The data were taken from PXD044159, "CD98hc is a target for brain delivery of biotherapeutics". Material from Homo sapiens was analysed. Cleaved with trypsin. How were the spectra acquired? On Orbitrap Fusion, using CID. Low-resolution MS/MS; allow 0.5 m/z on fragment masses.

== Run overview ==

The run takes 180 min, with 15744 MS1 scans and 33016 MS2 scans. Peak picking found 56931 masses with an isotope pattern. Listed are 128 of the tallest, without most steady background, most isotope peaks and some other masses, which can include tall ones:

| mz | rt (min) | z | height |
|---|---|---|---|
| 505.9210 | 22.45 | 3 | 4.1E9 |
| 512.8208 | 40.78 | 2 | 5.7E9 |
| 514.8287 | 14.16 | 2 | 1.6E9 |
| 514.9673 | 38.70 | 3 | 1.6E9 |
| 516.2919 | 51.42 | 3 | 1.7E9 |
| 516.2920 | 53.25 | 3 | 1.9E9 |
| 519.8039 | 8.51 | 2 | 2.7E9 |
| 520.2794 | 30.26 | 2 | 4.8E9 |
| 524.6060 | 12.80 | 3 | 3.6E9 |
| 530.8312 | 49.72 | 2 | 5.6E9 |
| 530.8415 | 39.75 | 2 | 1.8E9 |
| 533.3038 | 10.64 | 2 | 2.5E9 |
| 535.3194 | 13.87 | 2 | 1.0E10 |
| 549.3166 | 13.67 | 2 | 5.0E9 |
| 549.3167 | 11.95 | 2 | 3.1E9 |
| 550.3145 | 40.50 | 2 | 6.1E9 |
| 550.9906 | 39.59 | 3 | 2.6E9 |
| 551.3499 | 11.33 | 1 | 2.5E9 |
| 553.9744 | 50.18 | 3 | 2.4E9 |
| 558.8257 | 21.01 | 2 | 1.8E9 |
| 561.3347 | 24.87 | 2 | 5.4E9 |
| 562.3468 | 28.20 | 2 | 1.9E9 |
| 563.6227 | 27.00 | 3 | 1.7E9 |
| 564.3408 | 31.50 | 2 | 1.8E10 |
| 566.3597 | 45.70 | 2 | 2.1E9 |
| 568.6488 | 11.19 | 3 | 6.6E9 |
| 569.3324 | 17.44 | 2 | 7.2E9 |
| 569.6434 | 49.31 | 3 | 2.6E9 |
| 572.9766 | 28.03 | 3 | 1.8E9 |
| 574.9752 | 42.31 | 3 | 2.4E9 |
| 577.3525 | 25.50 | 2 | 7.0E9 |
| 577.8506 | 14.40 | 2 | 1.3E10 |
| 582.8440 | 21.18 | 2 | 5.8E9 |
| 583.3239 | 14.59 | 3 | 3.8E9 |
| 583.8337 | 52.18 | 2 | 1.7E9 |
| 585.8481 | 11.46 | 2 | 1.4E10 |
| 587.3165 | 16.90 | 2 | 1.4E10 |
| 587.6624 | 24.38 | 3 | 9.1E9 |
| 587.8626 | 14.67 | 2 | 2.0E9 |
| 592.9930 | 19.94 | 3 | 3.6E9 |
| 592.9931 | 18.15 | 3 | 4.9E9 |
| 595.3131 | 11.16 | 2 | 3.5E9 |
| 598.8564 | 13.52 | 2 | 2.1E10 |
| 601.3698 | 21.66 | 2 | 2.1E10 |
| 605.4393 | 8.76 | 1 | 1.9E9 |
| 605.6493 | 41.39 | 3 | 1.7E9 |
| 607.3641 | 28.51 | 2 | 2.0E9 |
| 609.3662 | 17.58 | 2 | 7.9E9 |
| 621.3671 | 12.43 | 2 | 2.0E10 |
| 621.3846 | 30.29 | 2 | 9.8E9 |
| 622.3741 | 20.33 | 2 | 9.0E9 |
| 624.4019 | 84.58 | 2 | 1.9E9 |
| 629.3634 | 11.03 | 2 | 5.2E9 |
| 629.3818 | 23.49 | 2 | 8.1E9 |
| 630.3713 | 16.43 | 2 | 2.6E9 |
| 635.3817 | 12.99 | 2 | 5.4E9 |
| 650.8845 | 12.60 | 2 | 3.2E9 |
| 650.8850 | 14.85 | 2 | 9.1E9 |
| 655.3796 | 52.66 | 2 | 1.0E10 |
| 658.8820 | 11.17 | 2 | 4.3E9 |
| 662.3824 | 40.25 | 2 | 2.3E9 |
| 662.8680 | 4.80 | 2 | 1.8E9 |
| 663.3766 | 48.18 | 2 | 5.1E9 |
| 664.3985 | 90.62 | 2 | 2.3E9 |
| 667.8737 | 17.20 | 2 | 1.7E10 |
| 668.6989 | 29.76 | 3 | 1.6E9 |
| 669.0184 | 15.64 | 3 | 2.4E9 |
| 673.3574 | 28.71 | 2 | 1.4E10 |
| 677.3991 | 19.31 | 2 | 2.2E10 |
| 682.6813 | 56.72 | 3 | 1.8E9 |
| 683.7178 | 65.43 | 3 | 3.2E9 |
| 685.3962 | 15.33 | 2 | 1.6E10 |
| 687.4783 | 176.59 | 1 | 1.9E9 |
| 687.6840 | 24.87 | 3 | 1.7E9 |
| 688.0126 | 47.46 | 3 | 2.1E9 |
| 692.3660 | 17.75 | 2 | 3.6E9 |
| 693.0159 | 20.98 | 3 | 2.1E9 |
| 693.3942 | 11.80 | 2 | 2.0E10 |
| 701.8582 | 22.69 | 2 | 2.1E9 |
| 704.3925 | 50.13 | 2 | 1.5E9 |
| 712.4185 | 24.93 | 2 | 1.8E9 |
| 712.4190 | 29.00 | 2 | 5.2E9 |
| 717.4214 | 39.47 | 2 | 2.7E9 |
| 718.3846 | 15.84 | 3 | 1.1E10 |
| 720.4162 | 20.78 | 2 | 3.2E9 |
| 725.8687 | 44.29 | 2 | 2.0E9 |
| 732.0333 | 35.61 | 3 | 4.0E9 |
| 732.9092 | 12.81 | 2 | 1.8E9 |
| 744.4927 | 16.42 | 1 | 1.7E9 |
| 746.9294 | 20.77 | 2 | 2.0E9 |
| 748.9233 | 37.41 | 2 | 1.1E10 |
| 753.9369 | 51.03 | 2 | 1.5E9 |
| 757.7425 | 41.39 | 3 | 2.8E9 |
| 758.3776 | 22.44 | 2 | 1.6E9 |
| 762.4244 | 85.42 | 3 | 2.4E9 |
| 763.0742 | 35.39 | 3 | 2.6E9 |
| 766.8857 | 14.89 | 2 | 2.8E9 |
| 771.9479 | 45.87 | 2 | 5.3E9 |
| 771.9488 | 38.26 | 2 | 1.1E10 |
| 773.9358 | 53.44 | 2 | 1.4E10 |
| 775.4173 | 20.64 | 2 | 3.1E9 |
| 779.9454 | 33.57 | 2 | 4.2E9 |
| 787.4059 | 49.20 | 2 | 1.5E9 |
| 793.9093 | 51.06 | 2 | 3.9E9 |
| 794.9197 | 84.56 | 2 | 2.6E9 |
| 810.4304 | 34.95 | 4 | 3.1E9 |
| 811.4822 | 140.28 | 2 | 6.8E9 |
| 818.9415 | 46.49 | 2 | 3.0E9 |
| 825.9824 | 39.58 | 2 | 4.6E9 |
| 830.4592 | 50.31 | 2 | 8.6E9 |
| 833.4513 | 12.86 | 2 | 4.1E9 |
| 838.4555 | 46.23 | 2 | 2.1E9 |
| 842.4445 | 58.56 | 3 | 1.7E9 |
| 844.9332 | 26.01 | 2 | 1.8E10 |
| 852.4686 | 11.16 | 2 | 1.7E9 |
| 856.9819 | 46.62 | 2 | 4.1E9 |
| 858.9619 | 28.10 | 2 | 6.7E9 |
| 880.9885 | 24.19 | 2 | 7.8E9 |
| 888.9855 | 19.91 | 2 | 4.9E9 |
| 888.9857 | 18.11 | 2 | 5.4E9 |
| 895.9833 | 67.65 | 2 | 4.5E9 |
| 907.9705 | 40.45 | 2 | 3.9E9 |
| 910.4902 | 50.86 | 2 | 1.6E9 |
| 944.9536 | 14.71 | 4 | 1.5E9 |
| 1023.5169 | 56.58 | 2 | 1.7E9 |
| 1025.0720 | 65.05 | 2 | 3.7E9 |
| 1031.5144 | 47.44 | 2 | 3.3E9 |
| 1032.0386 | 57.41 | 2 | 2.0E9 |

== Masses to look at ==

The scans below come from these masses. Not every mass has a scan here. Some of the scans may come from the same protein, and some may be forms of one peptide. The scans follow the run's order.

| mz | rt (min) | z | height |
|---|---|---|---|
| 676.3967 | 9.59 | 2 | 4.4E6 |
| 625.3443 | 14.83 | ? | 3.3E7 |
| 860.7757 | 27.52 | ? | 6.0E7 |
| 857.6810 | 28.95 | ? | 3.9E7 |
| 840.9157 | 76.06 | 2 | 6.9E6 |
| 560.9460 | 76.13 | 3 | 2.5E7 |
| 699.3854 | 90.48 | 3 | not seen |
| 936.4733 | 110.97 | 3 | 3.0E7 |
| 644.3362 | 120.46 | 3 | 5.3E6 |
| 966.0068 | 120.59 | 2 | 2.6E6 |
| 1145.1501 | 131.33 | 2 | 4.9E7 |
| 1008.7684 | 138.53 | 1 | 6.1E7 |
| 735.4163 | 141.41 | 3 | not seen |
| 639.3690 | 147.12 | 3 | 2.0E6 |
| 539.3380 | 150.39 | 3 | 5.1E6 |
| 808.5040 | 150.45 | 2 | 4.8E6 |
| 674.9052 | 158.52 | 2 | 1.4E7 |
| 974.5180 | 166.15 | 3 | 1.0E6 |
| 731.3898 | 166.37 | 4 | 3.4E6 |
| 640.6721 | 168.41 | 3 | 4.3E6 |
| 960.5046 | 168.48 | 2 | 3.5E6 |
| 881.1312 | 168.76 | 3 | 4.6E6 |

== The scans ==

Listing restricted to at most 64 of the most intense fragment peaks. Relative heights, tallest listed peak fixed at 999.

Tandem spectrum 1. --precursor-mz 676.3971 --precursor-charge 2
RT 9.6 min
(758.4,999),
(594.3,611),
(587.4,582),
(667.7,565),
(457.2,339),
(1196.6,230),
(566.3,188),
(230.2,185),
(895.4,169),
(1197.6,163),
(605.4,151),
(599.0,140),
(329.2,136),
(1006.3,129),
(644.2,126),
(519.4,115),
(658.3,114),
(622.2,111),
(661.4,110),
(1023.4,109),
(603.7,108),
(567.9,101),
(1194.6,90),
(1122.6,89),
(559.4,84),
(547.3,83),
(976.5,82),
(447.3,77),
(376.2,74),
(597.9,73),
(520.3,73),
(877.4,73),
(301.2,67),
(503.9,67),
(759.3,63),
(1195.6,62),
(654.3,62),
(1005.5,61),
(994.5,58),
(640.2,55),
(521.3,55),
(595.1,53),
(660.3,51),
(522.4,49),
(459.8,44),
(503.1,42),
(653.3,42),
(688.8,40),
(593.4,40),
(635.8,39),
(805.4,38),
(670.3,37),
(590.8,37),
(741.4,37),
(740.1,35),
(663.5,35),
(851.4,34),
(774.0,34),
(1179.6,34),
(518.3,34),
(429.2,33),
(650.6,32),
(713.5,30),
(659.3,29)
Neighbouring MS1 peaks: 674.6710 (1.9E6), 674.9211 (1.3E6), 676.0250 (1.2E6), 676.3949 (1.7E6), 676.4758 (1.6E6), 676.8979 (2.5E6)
Proposed sequence: [+229.1629]-VQHPNGNK[+229.1629] 0.99
Source protein: Immunoglobulin heavy constant mu (IGHM, P01871) (or a close relative)
Assignments: 758.4 = y(5)+, 594.3 = b(3)+, 667.7 = parent-H2O++, 457.2 = b(2)+, 566.3 = a(3)+, 895.4 = y(6)+, 329.2 = b(1)+, 644.2 = y(4)-NH3+, 661.4 = y(4)+, 1023.4 = y(7)+, 547.3 = y(3)+, 976.5 = b(7)+, 376.2 = y(1)+, 877.4 = y(6)-H2O+, 301.2 = a(1)+, 759.3 = y(5)+ isotope, 1005.5 = y(7)-H2O+, 595.1 = b(3)+ isotope, 805.4 = b(5)+, 741.4 = y(5)-NH3+, 429.2 = a(2)+

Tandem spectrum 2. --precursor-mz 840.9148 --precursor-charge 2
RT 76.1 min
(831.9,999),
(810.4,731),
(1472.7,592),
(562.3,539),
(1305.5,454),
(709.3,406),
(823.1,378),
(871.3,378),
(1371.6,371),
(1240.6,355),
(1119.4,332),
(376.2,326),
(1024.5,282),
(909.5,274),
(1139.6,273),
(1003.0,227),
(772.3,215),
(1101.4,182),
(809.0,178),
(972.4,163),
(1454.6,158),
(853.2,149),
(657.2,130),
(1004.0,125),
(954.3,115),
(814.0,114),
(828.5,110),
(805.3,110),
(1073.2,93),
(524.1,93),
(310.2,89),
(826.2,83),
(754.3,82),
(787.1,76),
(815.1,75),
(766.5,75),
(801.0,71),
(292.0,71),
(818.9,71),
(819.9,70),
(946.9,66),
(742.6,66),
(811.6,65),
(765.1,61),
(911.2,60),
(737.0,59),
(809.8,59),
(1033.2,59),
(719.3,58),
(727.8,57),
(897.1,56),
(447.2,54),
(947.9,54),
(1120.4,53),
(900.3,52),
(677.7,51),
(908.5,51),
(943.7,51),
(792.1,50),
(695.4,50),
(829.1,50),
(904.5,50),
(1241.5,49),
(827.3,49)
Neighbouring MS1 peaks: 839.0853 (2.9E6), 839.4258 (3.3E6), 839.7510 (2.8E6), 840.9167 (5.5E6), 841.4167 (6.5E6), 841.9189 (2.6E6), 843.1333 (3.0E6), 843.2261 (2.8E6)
Proposed sequence: AHTMTDDVTFWK[+229.1629] 0.99
Source protein: Clathrin heavy chain 1 (CLTC, Q00610)
Assignments: 831.9 = parent-H2O++, 810.4 = y(4)+, 1472.7 = y(10)+, 562.3 = y(2)+, 1305.5 = b(11)+, 709.3 = y(3)+, 871.3 = b(8)+, 1371.6 = y(9)+, 1240.6 = y(8)+, 1119.4 = b(10)+, 376.2 = y(1)+, 1024.5 = y(6)+, 909.5 = y(5)+, 1139.6 = y(7)+, 772.3 = b(7)+, 1101.4 = b(10)-H2O+, 972.4 = b(9)+, 1454.6 = y(10)-H2O+, 853.2 = b(8)-H2O+, 657.2 = b(6)+, 954.3 = b(9)-H2O+, 805.3 = y(11)++, 524.1 = b(5)-H2O+, 310.2 = b(3)+, 754.3 = b(7)-H2O+, 292.0 = b(3)-H2O+, 811.6 = y(4)+ isotope, 737.0 = y(10)++, 727.8 = y(10)-H2O++, 1120.4 = b(10)+ isotope, 1241.5 = y(8)+ isotope

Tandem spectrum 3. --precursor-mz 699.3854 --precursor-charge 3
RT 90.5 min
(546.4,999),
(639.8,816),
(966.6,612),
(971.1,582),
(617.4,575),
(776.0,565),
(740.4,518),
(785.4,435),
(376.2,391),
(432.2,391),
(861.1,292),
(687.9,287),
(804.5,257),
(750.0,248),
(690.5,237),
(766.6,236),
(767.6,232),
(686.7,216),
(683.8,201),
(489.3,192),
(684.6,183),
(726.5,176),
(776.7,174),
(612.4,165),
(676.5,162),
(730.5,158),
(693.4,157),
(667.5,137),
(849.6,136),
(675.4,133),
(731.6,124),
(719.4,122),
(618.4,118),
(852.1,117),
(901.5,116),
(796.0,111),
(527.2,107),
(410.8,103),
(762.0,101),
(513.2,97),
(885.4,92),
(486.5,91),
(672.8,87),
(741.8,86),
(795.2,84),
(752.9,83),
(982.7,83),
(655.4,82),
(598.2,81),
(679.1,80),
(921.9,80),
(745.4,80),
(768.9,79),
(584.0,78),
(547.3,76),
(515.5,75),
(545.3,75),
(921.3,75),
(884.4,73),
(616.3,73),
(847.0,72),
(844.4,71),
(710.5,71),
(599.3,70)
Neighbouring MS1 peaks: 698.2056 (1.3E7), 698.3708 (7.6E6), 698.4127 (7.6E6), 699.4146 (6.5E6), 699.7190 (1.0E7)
Proposed sequence: IGDLQAFQGHGAGNLAGLK[+229.1629] 0.99
Source protein: Amino acid transporter heavy chain SLC3A2 (SLC3A2, P08195)
Assignments: 546.4 = y(3)+, 617.4 = y(4)+, 776.0 = b(16)++, 740.4 = b(15)++, 785.4 = y(14)++, 376.2 = y(1)+, 861.1 = b(18)++, 804.5 = b(17)++, 750.0 = y(13)++, 683.8 = b(14)++, 489.3 = y(2)+, 612.4 = y(11)++, 676.5 = y(12)++, 730.5 = y(5)+, 849.6 = y(15)++, 618.4 = y(4)+ isotope, 901.5 = y(7)+, 527.2 = b(5)+, 598.2 = b(6)+ or b(12)++, 745.4 = b(7)+, 584.0 = y(10)++, 547.3 = y(3)+ isotope, 515.5 = y(9)++, 844.4 = y(6)+

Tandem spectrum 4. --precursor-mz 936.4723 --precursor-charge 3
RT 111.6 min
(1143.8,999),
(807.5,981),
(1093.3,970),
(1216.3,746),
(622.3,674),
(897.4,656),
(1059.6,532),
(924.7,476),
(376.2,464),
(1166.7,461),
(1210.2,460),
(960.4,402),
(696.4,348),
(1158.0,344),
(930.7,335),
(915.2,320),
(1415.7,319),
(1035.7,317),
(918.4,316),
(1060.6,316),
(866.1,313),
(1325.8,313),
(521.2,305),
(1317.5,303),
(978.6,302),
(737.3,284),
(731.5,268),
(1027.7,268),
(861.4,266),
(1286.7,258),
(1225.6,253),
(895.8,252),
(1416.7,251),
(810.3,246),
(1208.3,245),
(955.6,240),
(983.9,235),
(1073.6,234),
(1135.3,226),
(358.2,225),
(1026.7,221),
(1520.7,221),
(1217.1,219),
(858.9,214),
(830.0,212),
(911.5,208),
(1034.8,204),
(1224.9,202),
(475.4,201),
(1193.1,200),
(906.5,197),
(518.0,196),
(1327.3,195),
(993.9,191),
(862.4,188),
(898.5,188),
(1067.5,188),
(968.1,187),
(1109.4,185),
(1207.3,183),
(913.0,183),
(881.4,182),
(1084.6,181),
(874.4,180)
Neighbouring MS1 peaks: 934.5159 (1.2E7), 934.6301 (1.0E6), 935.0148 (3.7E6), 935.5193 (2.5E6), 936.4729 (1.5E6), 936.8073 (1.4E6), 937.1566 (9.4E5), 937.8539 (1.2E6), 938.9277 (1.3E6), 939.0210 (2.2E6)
Proposed sequence: [+229.1629]-QYPWGVVQVENENHC[+57.0215]DFVK[+229.1629] as its M+1 isotope 0.90
Source protein: Septin-8 (SEPTIN8, Q92599) (or a close relative)
Assignments: 1143.8 = y(17)++, 1093.3 = b(16)++, 1216.3 = b(18)++, 622.3 = y(3)+, 897.4 = y(5)+, 1059.6 = b(7)+, 376.2 = y(1)+, 1166.7 = b(17)++, 960.4 = b(6)+, 696.4 = y(9)++, 1415.7 = b(10)+, 1035.7 = b(15)++, 1060.6 = b(7)+ isotope, 521.2 = b(2)+, 737.3 = y(4)+, 861.4 = b(5)+, 1286.7 = b(9)+, 1416.7 = b(10)+ isotope, 810.3 = y(11)++, 955.6 = b(14)++, 358.2 = b(1)+ or y(1)-H2O+, 1520.7 = y(10)+, 830.0 = b(12)++, 1224.9 = y(18)++, 475.4 = y(2)+, 518.0 = y(6)++, 862.4 = b(5)+ isotope, 898.5 = y(5)+ isotope, 874.4 = y(12)++

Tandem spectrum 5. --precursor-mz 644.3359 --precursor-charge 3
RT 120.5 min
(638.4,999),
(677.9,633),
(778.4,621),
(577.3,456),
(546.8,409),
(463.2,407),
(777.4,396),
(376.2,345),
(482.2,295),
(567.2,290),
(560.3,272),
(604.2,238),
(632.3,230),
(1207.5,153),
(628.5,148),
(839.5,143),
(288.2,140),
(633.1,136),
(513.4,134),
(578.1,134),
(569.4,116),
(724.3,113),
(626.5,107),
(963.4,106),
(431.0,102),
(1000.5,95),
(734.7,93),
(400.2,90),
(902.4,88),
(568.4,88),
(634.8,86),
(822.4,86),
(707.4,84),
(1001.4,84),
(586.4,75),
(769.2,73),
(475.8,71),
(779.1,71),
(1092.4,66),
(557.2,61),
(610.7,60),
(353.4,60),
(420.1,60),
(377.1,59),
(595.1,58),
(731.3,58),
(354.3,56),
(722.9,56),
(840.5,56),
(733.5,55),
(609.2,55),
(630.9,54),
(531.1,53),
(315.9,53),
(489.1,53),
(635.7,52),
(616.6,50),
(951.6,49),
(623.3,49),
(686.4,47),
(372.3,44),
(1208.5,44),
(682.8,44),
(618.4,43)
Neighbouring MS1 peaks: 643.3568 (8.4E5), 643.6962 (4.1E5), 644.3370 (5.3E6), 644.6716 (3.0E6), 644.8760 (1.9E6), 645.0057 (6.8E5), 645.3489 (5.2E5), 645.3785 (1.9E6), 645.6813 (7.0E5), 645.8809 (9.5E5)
Proposed sequence: [+229.1629]-SSYPIWEDFNSK[+229.1629] 0.99
Source protein: Protein MTSS 2 (MTSS2, Q765P7)
Assignments: 638.4 = parent-H2O+++, 677.9 = b(9)++, 778.4 = b(11)++, 577.3 = y(3)+, 546.8 = b(7)++, 463.2 = y(2)+, 777.4 = b(5)+, 376.2 = y(1)+, 482.2 = b(6)++, 567.2 = b(3)+, 560.3 = y(3)-NH3+, 604.2 = b(8)++, 1207.5 = b(8)+, 839.5 = y(5)+, 578.1 = y(3)+ isotope, 724.3 = y(4)+, 963.4 = b(6)+, 734.7 = b(10)++, 568.4 = b(3)+ isotope, 634.8 = y(8)++, 822.4 = y(5)-NH3+, 707.4 = y(4)-NH3+, 475.8 = y(6)-H2O++, 1092.4 = b(7)+, 420.1 = y(5)++, 377.1 = y(1)+ isotope, 840.5 = y(5)+ isotope, 1208.5 = b(8)+ isotope, 682.8 = y(9)++

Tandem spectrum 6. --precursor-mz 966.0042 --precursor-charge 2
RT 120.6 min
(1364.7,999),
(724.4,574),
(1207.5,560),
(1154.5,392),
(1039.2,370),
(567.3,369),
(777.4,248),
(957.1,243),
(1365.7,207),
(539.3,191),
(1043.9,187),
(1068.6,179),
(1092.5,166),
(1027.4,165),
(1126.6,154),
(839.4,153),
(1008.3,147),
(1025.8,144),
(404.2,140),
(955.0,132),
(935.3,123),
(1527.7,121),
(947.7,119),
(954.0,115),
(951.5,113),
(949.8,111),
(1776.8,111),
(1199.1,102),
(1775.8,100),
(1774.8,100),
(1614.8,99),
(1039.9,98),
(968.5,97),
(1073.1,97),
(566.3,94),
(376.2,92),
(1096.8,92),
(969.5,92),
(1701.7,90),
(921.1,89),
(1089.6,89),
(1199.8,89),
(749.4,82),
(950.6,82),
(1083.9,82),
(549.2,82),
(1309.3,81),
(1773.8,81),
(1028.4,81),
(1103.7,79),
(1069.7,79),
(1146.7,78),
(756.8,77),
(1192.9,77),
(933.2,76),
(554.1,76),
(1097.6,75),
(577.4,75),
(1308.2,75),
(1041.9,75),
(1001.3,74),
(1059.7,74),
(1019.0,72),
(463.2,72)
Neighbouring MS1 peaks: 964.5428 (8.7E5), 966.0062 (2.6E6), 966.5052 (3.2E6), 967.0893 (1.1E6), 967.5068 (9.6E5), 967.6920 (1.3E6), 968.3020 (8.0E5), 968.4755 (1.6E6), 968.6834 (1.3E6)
Same neutral mass as scan 5, at another charge and at about the same time. Shared peaks include scan 5's b(3)+, b(5)+, b(7)+, b(8)+, y(2)+, y(3)+, y(4)+ and y(5)+.
Proposed sequence: [+229.1629]-SSYPIWEDFNSK[+229.1629] 0.99
Source protein: Protein MTSS 2 (MTSS2, Q765P7)
Assignments: 1364.7 = y(9)+, 724.4 = y(4)+, 1207.5 = b(8)+, 1154.5 = y(7)+, 567.3 = b(3)+, 777.4 = b(5)+, 957.1 = parent-H2O++, 1365.7 = y(9)+ isotope, 539.3 = a(3)+, 1092.5 = b(7)+, 839.4 = y(5)+, 404.2 = b(2)+, 1527.7 = y(10)+, 1614.8 = y(11)+, 968.5 = y(6)+, 376.2 = y(1)+ or a(2)+, 749.4 = a(5)+, 549.2 = b(3)-H2O+, 577.4 = y(3)+, 463.2 = y(2)+

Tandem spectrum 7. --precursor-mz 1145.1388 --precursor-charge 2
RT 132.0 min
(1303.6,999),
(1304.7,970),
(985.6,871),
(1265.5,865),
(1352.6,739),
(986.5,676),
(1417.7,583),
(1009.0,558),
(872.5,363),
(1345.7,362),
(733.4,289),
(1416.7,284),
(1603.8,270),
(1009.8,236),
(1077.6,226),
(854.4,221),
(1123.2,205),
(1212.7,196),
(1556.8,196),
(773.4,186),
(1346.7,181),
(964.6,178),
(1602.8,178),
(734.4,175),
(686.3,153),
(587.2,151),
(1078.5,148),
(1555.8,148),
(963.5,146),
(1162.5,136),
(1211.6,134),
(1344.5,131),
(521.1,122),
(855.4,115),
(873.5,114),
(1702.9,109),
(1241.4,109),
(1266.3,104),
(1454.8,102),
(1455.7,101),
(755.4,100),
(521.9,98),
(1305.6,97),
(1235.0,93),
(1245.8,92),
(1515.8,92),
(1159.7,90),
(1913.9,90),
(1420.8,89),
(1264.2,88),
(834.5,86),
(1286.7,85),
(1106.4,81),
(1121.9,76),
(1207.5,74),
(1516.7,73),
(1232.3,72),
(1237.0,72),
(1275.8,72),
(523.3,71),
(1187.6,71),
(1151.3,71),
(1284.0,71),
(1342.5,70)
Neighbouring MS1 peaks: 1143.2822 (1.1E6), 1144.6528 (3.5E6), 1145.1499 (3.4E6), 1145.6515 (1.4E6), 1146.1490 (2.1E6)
Proposed sequence: not identified

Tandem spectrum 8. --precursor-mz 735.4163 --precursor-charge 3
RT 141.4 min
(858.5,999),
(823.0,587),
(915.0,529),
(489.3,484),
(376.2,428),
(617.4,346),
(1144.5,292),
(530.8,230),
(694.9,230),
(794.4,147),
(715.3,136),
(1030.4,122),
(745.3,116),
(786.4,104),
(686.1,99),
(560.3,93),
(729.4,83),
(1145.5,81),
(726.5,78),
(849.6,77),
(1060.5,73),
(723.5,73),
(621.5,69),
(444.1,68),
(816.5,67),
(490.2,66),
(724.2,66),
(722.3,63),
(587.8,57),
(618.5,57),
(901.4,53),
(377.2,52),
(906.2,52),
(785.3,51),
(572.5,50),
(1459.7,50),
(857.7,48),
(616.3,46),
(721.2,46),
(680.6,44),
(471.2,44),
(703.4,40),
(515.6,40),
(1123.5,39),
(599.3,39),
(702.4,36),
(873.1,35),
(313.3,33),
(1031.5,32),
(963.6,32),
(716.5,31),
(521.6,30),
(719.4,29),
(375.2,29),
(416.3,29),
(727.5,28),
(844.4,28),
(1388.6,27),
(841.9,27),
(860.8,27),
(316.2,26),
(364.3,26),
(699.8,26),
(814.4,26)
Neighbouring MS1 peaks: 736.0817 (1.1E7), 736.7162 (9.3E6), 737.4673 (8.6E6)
Proposed sequence: [+229.1629]-SVSLVADENPFAQGALK[+229.1629] 0.99
Source protein: Gelsolin (GSN, P06396)
Assignments: 858.5 = b(15)++, 823.0 = b(14)++, 915.0 = b(16)++, 489.3 = y(2)+, 376.2 = y(1)+, 617.4 = y(4)+, 1144.5 = b(9)+, 530.8 = y(8)++, 694.9 = b(11)++, 794.4 = b(13)++, 715.3 = b(5)+, 1030.4 = b(8)+, 745.3 = y(5)+ or y(12)++, 786.4 = b(6)+, 686.1 = b(11)-H2O++, 560.3 = y(3)+, 729.4 = parent-H2O+++, 1145.5 = b(9)+ isotope, 1060.5 = y(8)+, 816.5 = y(6)+, 490.2 = y(2)+ isotope, 587.8 = y(9)++, 618.5 = y(4)+ isotope, 901.4 = b(7)+, 377.2 = y(1)+ isotope, 785.3 = b(13)-H2O++, 1459.7 = b(12)+, 616.3 = b(4)+, 471.2 = y(2)-H2O+, 599.3 = y(4)-H2O+, 1031.5 = b(8)+ isotope, 963.6 = y(7)+, 716.5 = b(5)+ isotope, 416.3 = b(2)+, 1388.6 = b(11)+

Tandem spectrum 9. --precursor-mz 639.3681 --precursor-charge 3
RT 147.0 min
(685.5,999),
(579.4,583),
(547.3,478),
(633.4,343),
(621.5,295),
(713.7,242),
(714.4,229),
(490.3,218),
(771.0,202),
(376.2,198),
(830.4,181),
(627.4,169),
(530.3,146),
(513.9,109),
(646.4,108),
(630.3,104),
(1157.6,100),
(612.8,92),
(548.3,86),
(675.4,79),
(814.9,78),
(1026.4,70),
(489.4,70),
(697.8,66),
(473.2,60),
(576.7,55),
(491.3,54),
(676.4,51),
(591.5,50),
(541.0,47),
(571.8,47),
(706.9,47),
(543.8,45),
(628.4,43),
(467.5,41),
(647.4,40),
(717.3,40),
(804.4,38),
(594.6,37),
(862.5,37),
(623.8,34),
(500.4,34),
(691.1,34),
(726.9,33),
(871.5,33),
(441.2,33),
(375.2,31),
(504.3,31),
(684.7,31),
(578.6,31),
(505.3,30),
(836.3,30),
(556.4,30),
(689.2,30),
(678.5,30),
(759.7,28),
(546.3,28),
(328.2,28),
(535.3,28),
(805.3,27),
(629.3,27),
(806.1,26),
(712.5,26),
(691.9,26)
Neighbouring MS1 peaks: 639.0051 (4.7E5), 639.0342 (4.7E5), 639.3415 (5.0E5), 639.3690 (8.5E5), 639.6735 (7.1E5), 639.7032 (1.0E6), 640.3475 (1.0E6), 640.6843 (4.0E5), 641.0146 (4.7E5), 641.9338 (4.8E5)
Proposed sequence: [+229.1629]-GSVEDIPVMLVGNK[+229.1629] 0.99
Source protein: GTP-binding protein Di-Ras1 (DIRAS1, O95057)
Assignments: 685.5 = b(11)++, 579.4 = b(9)++, 547.3 = y(3)+, 633.4 = parent-H2O+++, 714.4 = b(12)++, 490.3 = y(2)+, 771.0 = b(13)++, 376.2 = y(1)+, 830.4 = b(6)+, 530.3 = y(3)-NH3+, 513.9 = b(8)++, 646.4 = y(4)+, 1157.6 = b(9)+, 548.3 = y(3)+ isotope, 1026.4 = b(8)+, 491.3 = y(2)+ isotope, 543.8 = y(8)++, 647.4 = y(4)+ isotope, 717.3 = b(5)+

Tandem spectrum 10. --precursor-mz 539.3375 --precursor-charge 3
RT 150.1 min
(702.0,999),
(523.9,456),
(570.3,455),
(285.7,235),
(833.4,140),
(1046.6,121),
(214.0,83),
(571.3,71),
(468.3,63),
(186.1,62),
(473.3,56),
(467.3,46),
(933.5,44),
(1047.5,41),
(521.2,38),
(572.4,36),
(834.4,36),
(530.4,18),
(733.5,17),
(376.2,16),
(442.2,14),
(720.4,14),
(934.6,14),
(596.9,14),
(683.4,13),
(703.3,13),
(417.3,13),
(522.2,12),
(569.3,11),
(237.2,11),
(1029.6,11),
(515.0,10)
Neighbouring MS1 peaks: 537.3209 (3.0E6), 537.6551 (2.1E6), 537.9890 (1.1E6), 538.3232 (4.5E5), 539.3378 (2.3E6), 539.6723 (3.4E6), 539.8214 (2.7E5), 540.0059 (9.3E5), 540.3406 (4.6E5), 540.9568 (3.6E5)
Proposed sequence: NVPLPVIAELPPK[+229.1629] 0.99
Source protein: Immunoglobulin heavy constant mu (IGHM, P01871) (or a close relative)
Assignments: 702.0 = y(11)++, 523.9 = b(10)++, 570.3 = y(3)+, 285.7 = y(3)++, 1046.6 = b(10)+, 214.0 = b(2)+, 571.3 = y(3)+ isotope, 186.1 = a(2)+, 473.3 = y(2)+, 467.3 = b(9)++, 933.5 = b(9)+, 1047.5 = b(10)+ isotope, 521.2 = b(5)+, 733.5 = b(7)+, 376.2 = y(1)+, 934.6 = b(9)+ isotope, 683.4 = y(4)+, 522.2 = b(5)+ isotope

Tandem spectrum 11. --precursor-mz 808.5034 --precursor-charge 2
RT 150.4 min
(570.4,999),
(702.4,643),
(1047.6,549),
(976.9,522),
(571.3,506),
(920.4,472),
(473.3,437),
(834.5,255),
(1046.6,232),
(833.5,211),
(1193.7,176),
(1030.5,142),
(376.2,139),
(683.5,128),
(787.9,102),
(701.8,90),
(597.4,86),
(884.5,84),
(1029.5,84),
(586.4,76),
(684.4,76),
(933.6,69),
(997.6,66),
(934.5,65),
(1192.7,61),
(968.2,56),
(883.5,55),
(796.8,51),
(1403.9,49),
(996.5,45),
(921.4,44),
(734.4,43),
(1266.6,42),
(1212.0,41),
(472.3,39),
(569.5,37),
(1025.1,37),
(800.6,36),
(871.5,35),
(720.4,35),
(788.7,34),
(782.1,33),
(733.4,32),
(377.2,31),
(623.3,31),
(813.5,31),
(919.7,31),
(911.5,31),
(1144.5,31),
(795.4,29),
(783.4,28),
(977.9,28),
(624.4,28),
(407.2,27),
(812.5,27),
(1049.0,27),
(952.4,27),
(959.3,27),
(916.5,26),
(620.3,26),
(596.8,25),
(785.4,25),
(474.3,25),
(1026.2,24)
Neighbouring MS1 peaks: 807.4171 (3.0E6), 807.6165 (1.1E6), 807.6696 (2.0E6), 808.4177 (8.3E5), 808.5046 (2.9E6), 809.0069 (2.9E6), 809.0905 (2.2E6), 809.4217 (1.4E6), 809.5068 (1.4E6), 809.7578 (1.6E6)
The same neutral mass as scan 10, at another charge and at about the same time. Shared peaks include that scan's b(7)+, b(9)+, b(10)+, y(1)+, y(2)+, y(3)+, y(4)+ and y(11)++.
Proposed sequence: NVPLPVIAELPPK[+229.1629] 0.99
Source protein: Immunoglobulin heavy constant mu (IGHM, P01871) (or a close relative)
Assignments: 570.4 = y(3)+, 702.4 = y(11)++, 571.3 = y(3)+ isotope, 473.3 = y(2)+, 1046.6 = b(10)+, 376.2 = y(1)+, 683.5 = y(4)+, 1029.5 = b(10)-NH3+, 933.6 = b(9)+, 1192.7 = y(9)+, 883.5 = y(6)+, 733.4 = b(7)+, 377.2 = y(1)+ isotope, 795.4 = y(5)-NH3+, 407.2 = b(4)-NH3+, 812.5 = y(5)+, 916.5 = b(9)-NH3+, 620.3 = b(6)+, 474.3 = y(2)+ isotope

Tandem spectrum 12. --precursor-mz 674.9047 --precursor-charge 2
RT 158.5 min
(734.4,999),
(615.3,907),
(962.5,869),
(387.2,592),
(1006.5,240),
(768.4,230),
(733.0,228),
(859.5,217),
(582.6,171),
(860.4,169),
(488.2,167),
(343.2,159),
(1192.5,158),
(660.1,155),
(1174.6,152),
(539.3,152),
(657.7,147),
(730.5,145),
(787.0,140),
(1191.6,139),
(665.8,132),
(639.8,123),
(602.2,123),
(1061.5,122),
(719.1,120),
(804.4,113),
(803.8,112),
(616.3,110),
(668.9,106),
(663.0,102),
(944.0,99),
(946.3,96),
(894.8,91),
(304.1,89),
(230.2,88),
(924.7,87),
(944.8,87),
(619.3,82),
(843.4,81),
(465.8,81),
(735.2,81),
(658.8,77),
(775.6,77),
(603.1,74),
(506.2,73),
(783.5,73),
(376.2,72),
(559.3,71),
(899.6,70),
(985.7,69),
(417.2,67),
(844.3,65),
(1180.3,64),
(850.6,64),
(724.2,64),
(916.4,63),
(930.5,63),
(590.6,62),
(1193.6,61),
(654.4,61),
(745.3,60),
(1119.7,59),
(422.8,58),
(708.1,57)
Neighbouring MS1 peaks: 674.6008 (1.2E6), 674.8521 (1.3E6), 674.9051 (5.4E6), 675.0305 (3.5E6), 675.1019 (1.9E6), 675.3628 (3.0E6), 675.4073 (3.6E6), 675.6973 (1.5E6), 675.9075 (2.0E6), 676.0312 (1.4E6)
Proposed sequence: [+229.1629]-LYLDLDVIR 0.99
Source protein: Multimerin-2 (MMRN2, Q9H8L6)
Assignments: 734.4 = b(4)+, 615.3 = y(5)+, 962.5 = b(6)+, 387.2 = y(3)+, 1006.5 = y(8)+, 488.2 = b(2)-H2O+, 343.2 = b(1)+, 1174.6 = b(8)+, 730.5 = y(6)+, 665.8 = parent-H2O++, 1061.5 = b(7)+, 616.3 = y(5)+ isotope, 619.3 = b(3)+, 843.4 = y(7)+, 735.2 = b(4)+ isotope, 506.2 = b(2)+

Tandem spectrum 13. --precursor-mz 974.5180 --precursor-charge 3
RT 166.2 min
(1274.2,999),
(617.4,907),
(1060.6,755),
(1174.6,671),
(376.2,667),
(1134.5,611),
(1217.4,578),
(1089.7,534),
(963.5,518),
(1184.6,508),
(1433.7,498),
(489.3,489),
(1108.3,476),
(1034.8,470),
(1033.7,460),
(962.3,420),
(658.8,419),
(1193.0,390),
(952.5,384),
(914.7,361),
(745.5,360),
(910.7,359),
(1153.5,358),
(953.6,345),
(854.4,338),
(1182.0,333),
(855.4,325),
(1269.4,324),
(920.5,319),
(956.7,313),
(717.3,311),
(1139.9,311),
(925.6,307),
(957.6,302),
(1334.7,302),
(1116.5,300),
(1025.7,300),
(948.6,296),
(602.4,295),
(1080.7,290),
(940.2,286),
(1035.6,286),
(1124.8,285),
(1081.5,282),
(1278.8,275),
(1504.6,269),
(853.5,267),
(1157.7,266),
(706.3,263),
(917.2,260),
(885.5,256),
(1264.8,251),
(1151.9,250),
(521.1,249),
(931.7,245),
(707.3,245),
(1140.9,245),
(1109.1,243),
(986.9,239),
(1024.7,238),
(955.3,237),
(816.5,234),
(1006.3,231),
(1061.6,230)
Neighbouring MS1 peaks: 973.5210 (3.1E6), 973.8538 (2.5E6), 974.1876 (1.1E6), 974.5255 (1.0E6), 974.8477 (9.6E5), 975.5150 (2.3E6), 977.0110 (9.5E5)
Relative to scan 8, this peptide measures about 717.31 Da heavier. The peaks in common include scan 8's y(1)+, y(2)+, y(4)+, y(7)+ and y(8)+. Shifted by that mass, divided by the ion's charge: scan 8's b(13)++ to 1153.5 (b(21)++ here), b(14)++ to 1182.0 (b(22)++ here), b(15)++ to 1217.4 (b(23)++ here).
Proposed sequence: [+229.1629]-VSNGAGTMSVSLVADENPFAQGALK[+229.1629] 0.90
Source protein: Gelsolin (GSN, P06396)
Assignments: 617.4 = y(4)+, 1060.6 = y(8)+, 1174.6 = y(9)+, 376.2 = y(1)+, 1217.4 = b(23)++, 963.5 = y(7)+, 489.3 = y(2)+, 745.5 = y(5)+, 1153.5 = b(21)++, 1182.0 = b(22)++, 717.3 = b(13)++, 1157.7 = y(9)-NH3+, 1264.8 = b(24)-H2O++, 931.7 = b(17)++, 816.5 = y(6)+ or b(7)+, 1061.6 = y(8)+ isotope

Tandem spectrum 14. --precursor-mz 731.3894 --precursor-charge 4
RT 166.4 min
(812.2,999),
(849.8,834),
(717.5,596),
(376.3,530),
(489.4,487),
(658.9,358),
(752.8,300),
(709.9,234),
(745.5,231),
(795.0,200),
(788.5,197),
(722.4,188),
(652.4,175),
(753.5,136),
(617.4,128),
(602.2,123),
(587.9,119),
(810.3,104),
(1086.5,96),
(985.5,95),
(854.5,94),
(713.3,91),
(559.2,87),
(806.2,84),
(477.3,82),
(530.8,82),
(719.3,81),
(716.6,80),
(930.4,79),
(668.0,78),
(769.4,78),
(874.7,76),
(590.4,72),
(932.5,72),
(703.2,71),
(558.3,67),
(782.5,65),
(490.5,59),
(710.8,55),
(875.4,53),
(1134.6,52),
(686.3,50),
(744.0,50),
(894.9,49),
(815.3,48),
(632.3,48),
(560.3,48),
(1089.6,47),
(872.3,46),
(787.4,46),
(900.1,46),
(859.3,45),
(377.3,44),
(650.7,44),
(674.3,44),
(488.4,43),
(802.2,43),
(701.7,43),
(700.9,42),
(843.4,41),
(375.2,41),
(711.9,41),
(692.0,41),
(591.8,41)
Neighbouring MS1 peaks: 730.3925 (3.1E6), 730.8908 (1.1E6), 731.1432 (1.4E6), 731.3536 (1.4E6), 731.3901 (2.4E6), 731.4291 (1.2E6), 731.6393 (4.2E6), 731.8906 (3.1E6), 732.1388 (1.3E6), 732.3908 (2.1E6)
Compared with scan 13, the neutral mass is about 1.00 Da heavier. Recurring here: that scan's b(13)++, y(1)+, y(2)+, y(4)+ and y(5)+.
Proposed sequence: [+229.1629]-VSN[+0.9840]GAGTMSVSLVADENPFAQGALK[+229.1629] 0.55
Source protein: Gelsolin (GSN, P06396), if the peptide is right
Assignments: 717.5 = b(13)++, 376.3 = y(1)+, 489.4 = y(2)+, 658.9 = b(12)-H2O++, 752.8 = b(14)++, 709.9 = y(11)++, 745.5 = y(5)+, 795.0 = y(13)++, 652.4 = y(10)++, 617.4 = y(4)+, 587.9 = y(9)++, 810.3 = b(15)++, 530.8 = y(8)++, 668.0 = b(12)++, 490.5 = y(2)+ isotope, 1134.6 = b(10)+, 894.9 = y(15)++, 1089.6 = b(20)++, 377.3 = y(1)+ isotope

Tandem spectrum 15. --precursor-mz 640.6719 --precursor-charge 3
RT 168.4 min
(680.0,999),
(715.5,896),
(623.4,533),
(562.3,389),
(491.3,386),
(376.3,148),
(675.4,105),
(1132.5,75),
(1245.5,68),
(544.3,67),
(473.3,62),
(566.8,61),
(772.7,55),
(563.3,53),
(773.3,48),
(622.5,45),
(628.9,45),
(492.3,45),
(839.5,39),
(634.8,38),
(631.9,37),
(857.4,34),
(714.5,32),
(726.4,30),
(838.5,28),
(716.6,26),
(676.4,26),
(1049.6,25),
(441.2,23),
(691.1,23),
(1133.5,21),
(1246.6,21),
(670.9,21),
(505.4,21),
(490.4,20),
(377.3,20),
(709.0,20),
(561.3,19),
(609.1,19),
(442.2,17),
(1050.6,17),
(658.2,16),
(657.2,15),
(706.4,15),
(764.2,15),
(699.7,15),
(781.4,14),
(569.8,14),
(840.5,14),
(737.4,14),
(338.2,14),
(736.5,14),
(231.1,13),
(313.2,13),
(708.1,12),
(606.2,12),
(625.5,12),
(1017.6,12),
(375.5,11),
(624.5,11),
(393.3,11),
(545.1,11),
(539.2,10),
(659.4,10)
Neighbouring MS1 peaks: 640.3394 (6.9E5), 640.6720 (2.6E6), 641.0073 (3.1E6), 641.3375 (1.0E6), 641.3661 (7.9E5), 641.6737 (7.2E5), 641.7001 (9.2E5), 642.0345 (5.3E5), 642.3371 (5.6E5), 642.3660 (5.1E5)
Proposed sequence: [+229.1629]-YLGYMC[+57.0215]DLLADK[+229.1629] 0.99
Source protein: Auxilin (DNAJC6, O75061)
Assignments: 680.0 = b(9)++, 715.5 = b(10)++, 623.4 = b(8)++, 562.3 = y(3)+, 491.3 = y(2)+, 376.3 = y(1)+, 675.4 = y(4)+, 1132.5 = b(7)+, 1245.5 = b(8)+, 544.3 = y(3)-H2O+, 473.3 = y(2)-H2O+, 566.8 = b(7)++, 563.3 = b(3)+, 492.3 = y(2)+ isotope, 839.5 = b(5)-H2O+, 634.8 = parent-H2O+++, 857.4 = b(5)+, 726.4 = b(4)+, 676.4 = y(4)+ isotope, 1133.5 = b(7)+ isotope, 1246.6 = b(8)+ isotope, 377.3 = y(1)+ isotope, 840.5 = b(5)-H2O+ isotope, 545.1 = y(3)-H2O+ isotope

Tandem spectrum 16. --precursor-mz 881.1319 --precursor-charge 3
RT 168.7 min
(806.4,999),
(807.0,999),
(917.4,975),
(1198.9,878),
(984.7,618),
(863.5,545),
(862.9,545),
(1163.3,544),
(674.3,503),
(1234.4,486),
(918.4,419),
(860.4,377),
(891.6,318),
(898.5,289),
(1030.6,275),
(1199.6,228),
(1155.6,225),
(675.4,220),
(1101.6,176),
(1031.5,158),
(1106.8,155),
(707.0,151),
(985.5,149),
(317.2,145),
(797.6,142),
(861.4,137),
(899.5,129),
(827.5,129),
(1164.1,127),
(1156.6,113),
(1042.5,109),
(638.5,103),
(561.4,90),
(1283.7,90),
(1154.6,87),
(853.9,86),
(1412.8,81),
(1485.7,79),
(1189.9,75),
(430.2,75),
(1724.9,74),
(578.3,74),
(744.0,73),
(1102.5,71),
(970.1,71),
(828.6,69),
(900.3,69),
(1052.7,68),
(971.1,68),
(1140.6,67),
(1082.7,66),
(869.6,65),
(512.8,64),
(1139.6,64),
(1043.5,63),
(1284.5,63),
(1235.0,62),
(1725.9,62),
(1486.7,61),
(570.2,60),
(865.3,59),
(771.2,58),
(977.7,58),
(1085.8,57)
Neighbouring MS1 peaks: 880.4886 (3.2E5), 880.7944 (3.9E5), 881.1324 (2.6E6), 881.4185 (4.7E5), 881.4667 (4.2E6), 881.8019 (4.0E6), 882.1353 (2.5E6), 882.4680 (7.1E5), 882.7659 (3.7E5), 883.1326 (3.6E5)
Proposed sequence: [+229.1629]-VALQDAASGLQEQALGWDELAAR 0.99
Source protein: Multimerin-2 (MMRN2, Q9H8L6)
Assignments: 806.4 = b(14)++, 917.4 = y(8)+, 1198.9 = b(21)++, 984.7 = b(17)++, 863.5 = b(15)++, 1163.3 = b(20)++, 674.3 = y(6)+, 1234.4 = b(22)++, 918.4 = y(8)+ isotope, 860.4 = y(7)+, 891.6 = b(16)++, 898.5 = b(7)+, 1030.6 = y(9)+, 1155.6 = b(10)+, 675.4 = y(6)+ isotope, 1101.6 = y(10)+, 1031.5 = y(9)+ isotope, 1106.8 = b(19)++, 707.0 = b(12)++, 317.2 = y(3)+, 797.6 = b(14)-H2O++, 861.4 = y(7)+ isotope, 899.5 = b(7)+ isotope, 827.5 = b(6)+, 1156.6 = b(10)+ isotope, 1042.5 = b(9)+ or b(18)++, 1283.7 = b(11)+, 1154.6 = b(20)-H2O++ or b(20)-NH3++, 853.9 = b(15)-H2O++, 1412.8 = b(12)+, 430.2 = y(4)+, 1724.9 = b(15)+, 578.3 = b(10)++, 744.0 = y(13)++, 1102.5 = y(10)+ isotope, 828.6 = b(6)+ isotope, 1284.5 = b(11)+ isotope, 1725.9 = b(15)+ isotope, 771.2 = b(13)++

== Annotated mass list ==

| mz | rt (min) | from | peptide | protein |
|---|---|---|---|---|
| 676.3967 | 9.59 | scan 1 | [+229.1629]-VQHPNGNK[+229.1629] | IGHM (or a close relative) |
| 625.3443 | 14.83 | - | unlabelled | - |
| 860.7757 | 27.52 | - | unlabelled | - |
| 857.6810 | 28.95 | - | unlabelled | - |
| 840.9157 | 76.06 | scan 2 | AHTMTDDVTFWK[+229.1629] | CLTC |
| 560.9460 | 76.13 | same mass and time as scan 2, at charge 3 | AHTMTDDVTFWK[+229.1629] | CLTC |
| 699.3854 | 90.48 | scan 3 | IGDLQAFQGHGAGNLAGLK[+229.1629] | SLC3A2 |
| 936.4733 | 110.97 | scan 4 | [+229.1629]-QYPWGVVQVENENHC[+57.0215]DFVK[+229.1629] as its M+1 isotope | SEPTIN8 (or a close relative) |
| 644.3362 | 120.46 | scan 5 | [+229.1629]-SSYPIWEDFNSK[+229.1629] | MTSS2 |
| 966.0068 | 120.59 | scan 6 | [+229.1629]-SSYPIWEDFNSK[+229.1629] | MTSS2 |
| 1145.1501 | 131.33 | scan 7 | unlabelled | - |
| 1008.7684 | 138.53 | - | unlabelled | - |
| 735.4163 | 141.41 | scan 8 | [+229.1629]-SVSLVADENPFAQGALK[+229.1629] | GSN |
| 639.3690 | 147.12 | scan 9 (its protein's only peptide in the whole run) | [+229.1629]-GSVEDIPVMLVGNK[+229.1629] | DIRAS1 (rests on one peptide) |
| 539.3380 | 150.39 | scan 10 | NVPLPVIAELPPK[+229.1629] | IGHM (or a close relative) |
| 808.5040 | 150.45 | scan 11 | NVPLPVIAELPPK[+229.1629] | IGHM (or a close relative) |
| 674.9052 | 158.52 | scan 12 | [+229.1629]-LYLDLDVIR | MMRN2 |
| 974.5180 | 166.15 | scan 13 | [+229.1629]-VSNGAGTMSVSLVADENPFAQGALK[+229.1629] | GSN |
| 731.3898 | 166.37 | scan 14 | [+229.1629]-VSN[+0.9840]GAGTMSVSLVADENPFAQGALK[+229.1629] (uncertain) | GSN, if the peptide is right |
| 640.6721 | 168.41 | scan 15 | [+229.1629]-YLGYMC[+57.0215]DLLADK[+229.1629] | DNAJC6 |
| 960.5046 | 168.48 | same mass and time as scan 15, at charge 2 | [+229.1629]-YLGYMC[+57.0215]DLLADK[+229.1629] | DNAJC6 |
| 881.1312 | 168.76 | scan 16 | [+229.1629]-VALQDAASGLQEQALGWDELAAR | MMRN2 |

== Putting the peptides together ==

- Scans 1, 10 and 11: 2 peptides of Immunoglobulin heavy constant mu (IGHM, P01871). These scans cover residues 90-97 and 100-112 of its 474 residues. Each could also come from a close relative.
- Scans 8 and 13: 2 peptides of Gelsolin (GSN, P06396). These scans cover residues 303-327 of its 782 residues. Scan 14 may belong here too.
- Scans 12 and 16: 2 peptides of Multimerin-2 (MMRN2, Q9H8L6). These scans cover residues 497-505 and 639-661 of its 949 residues.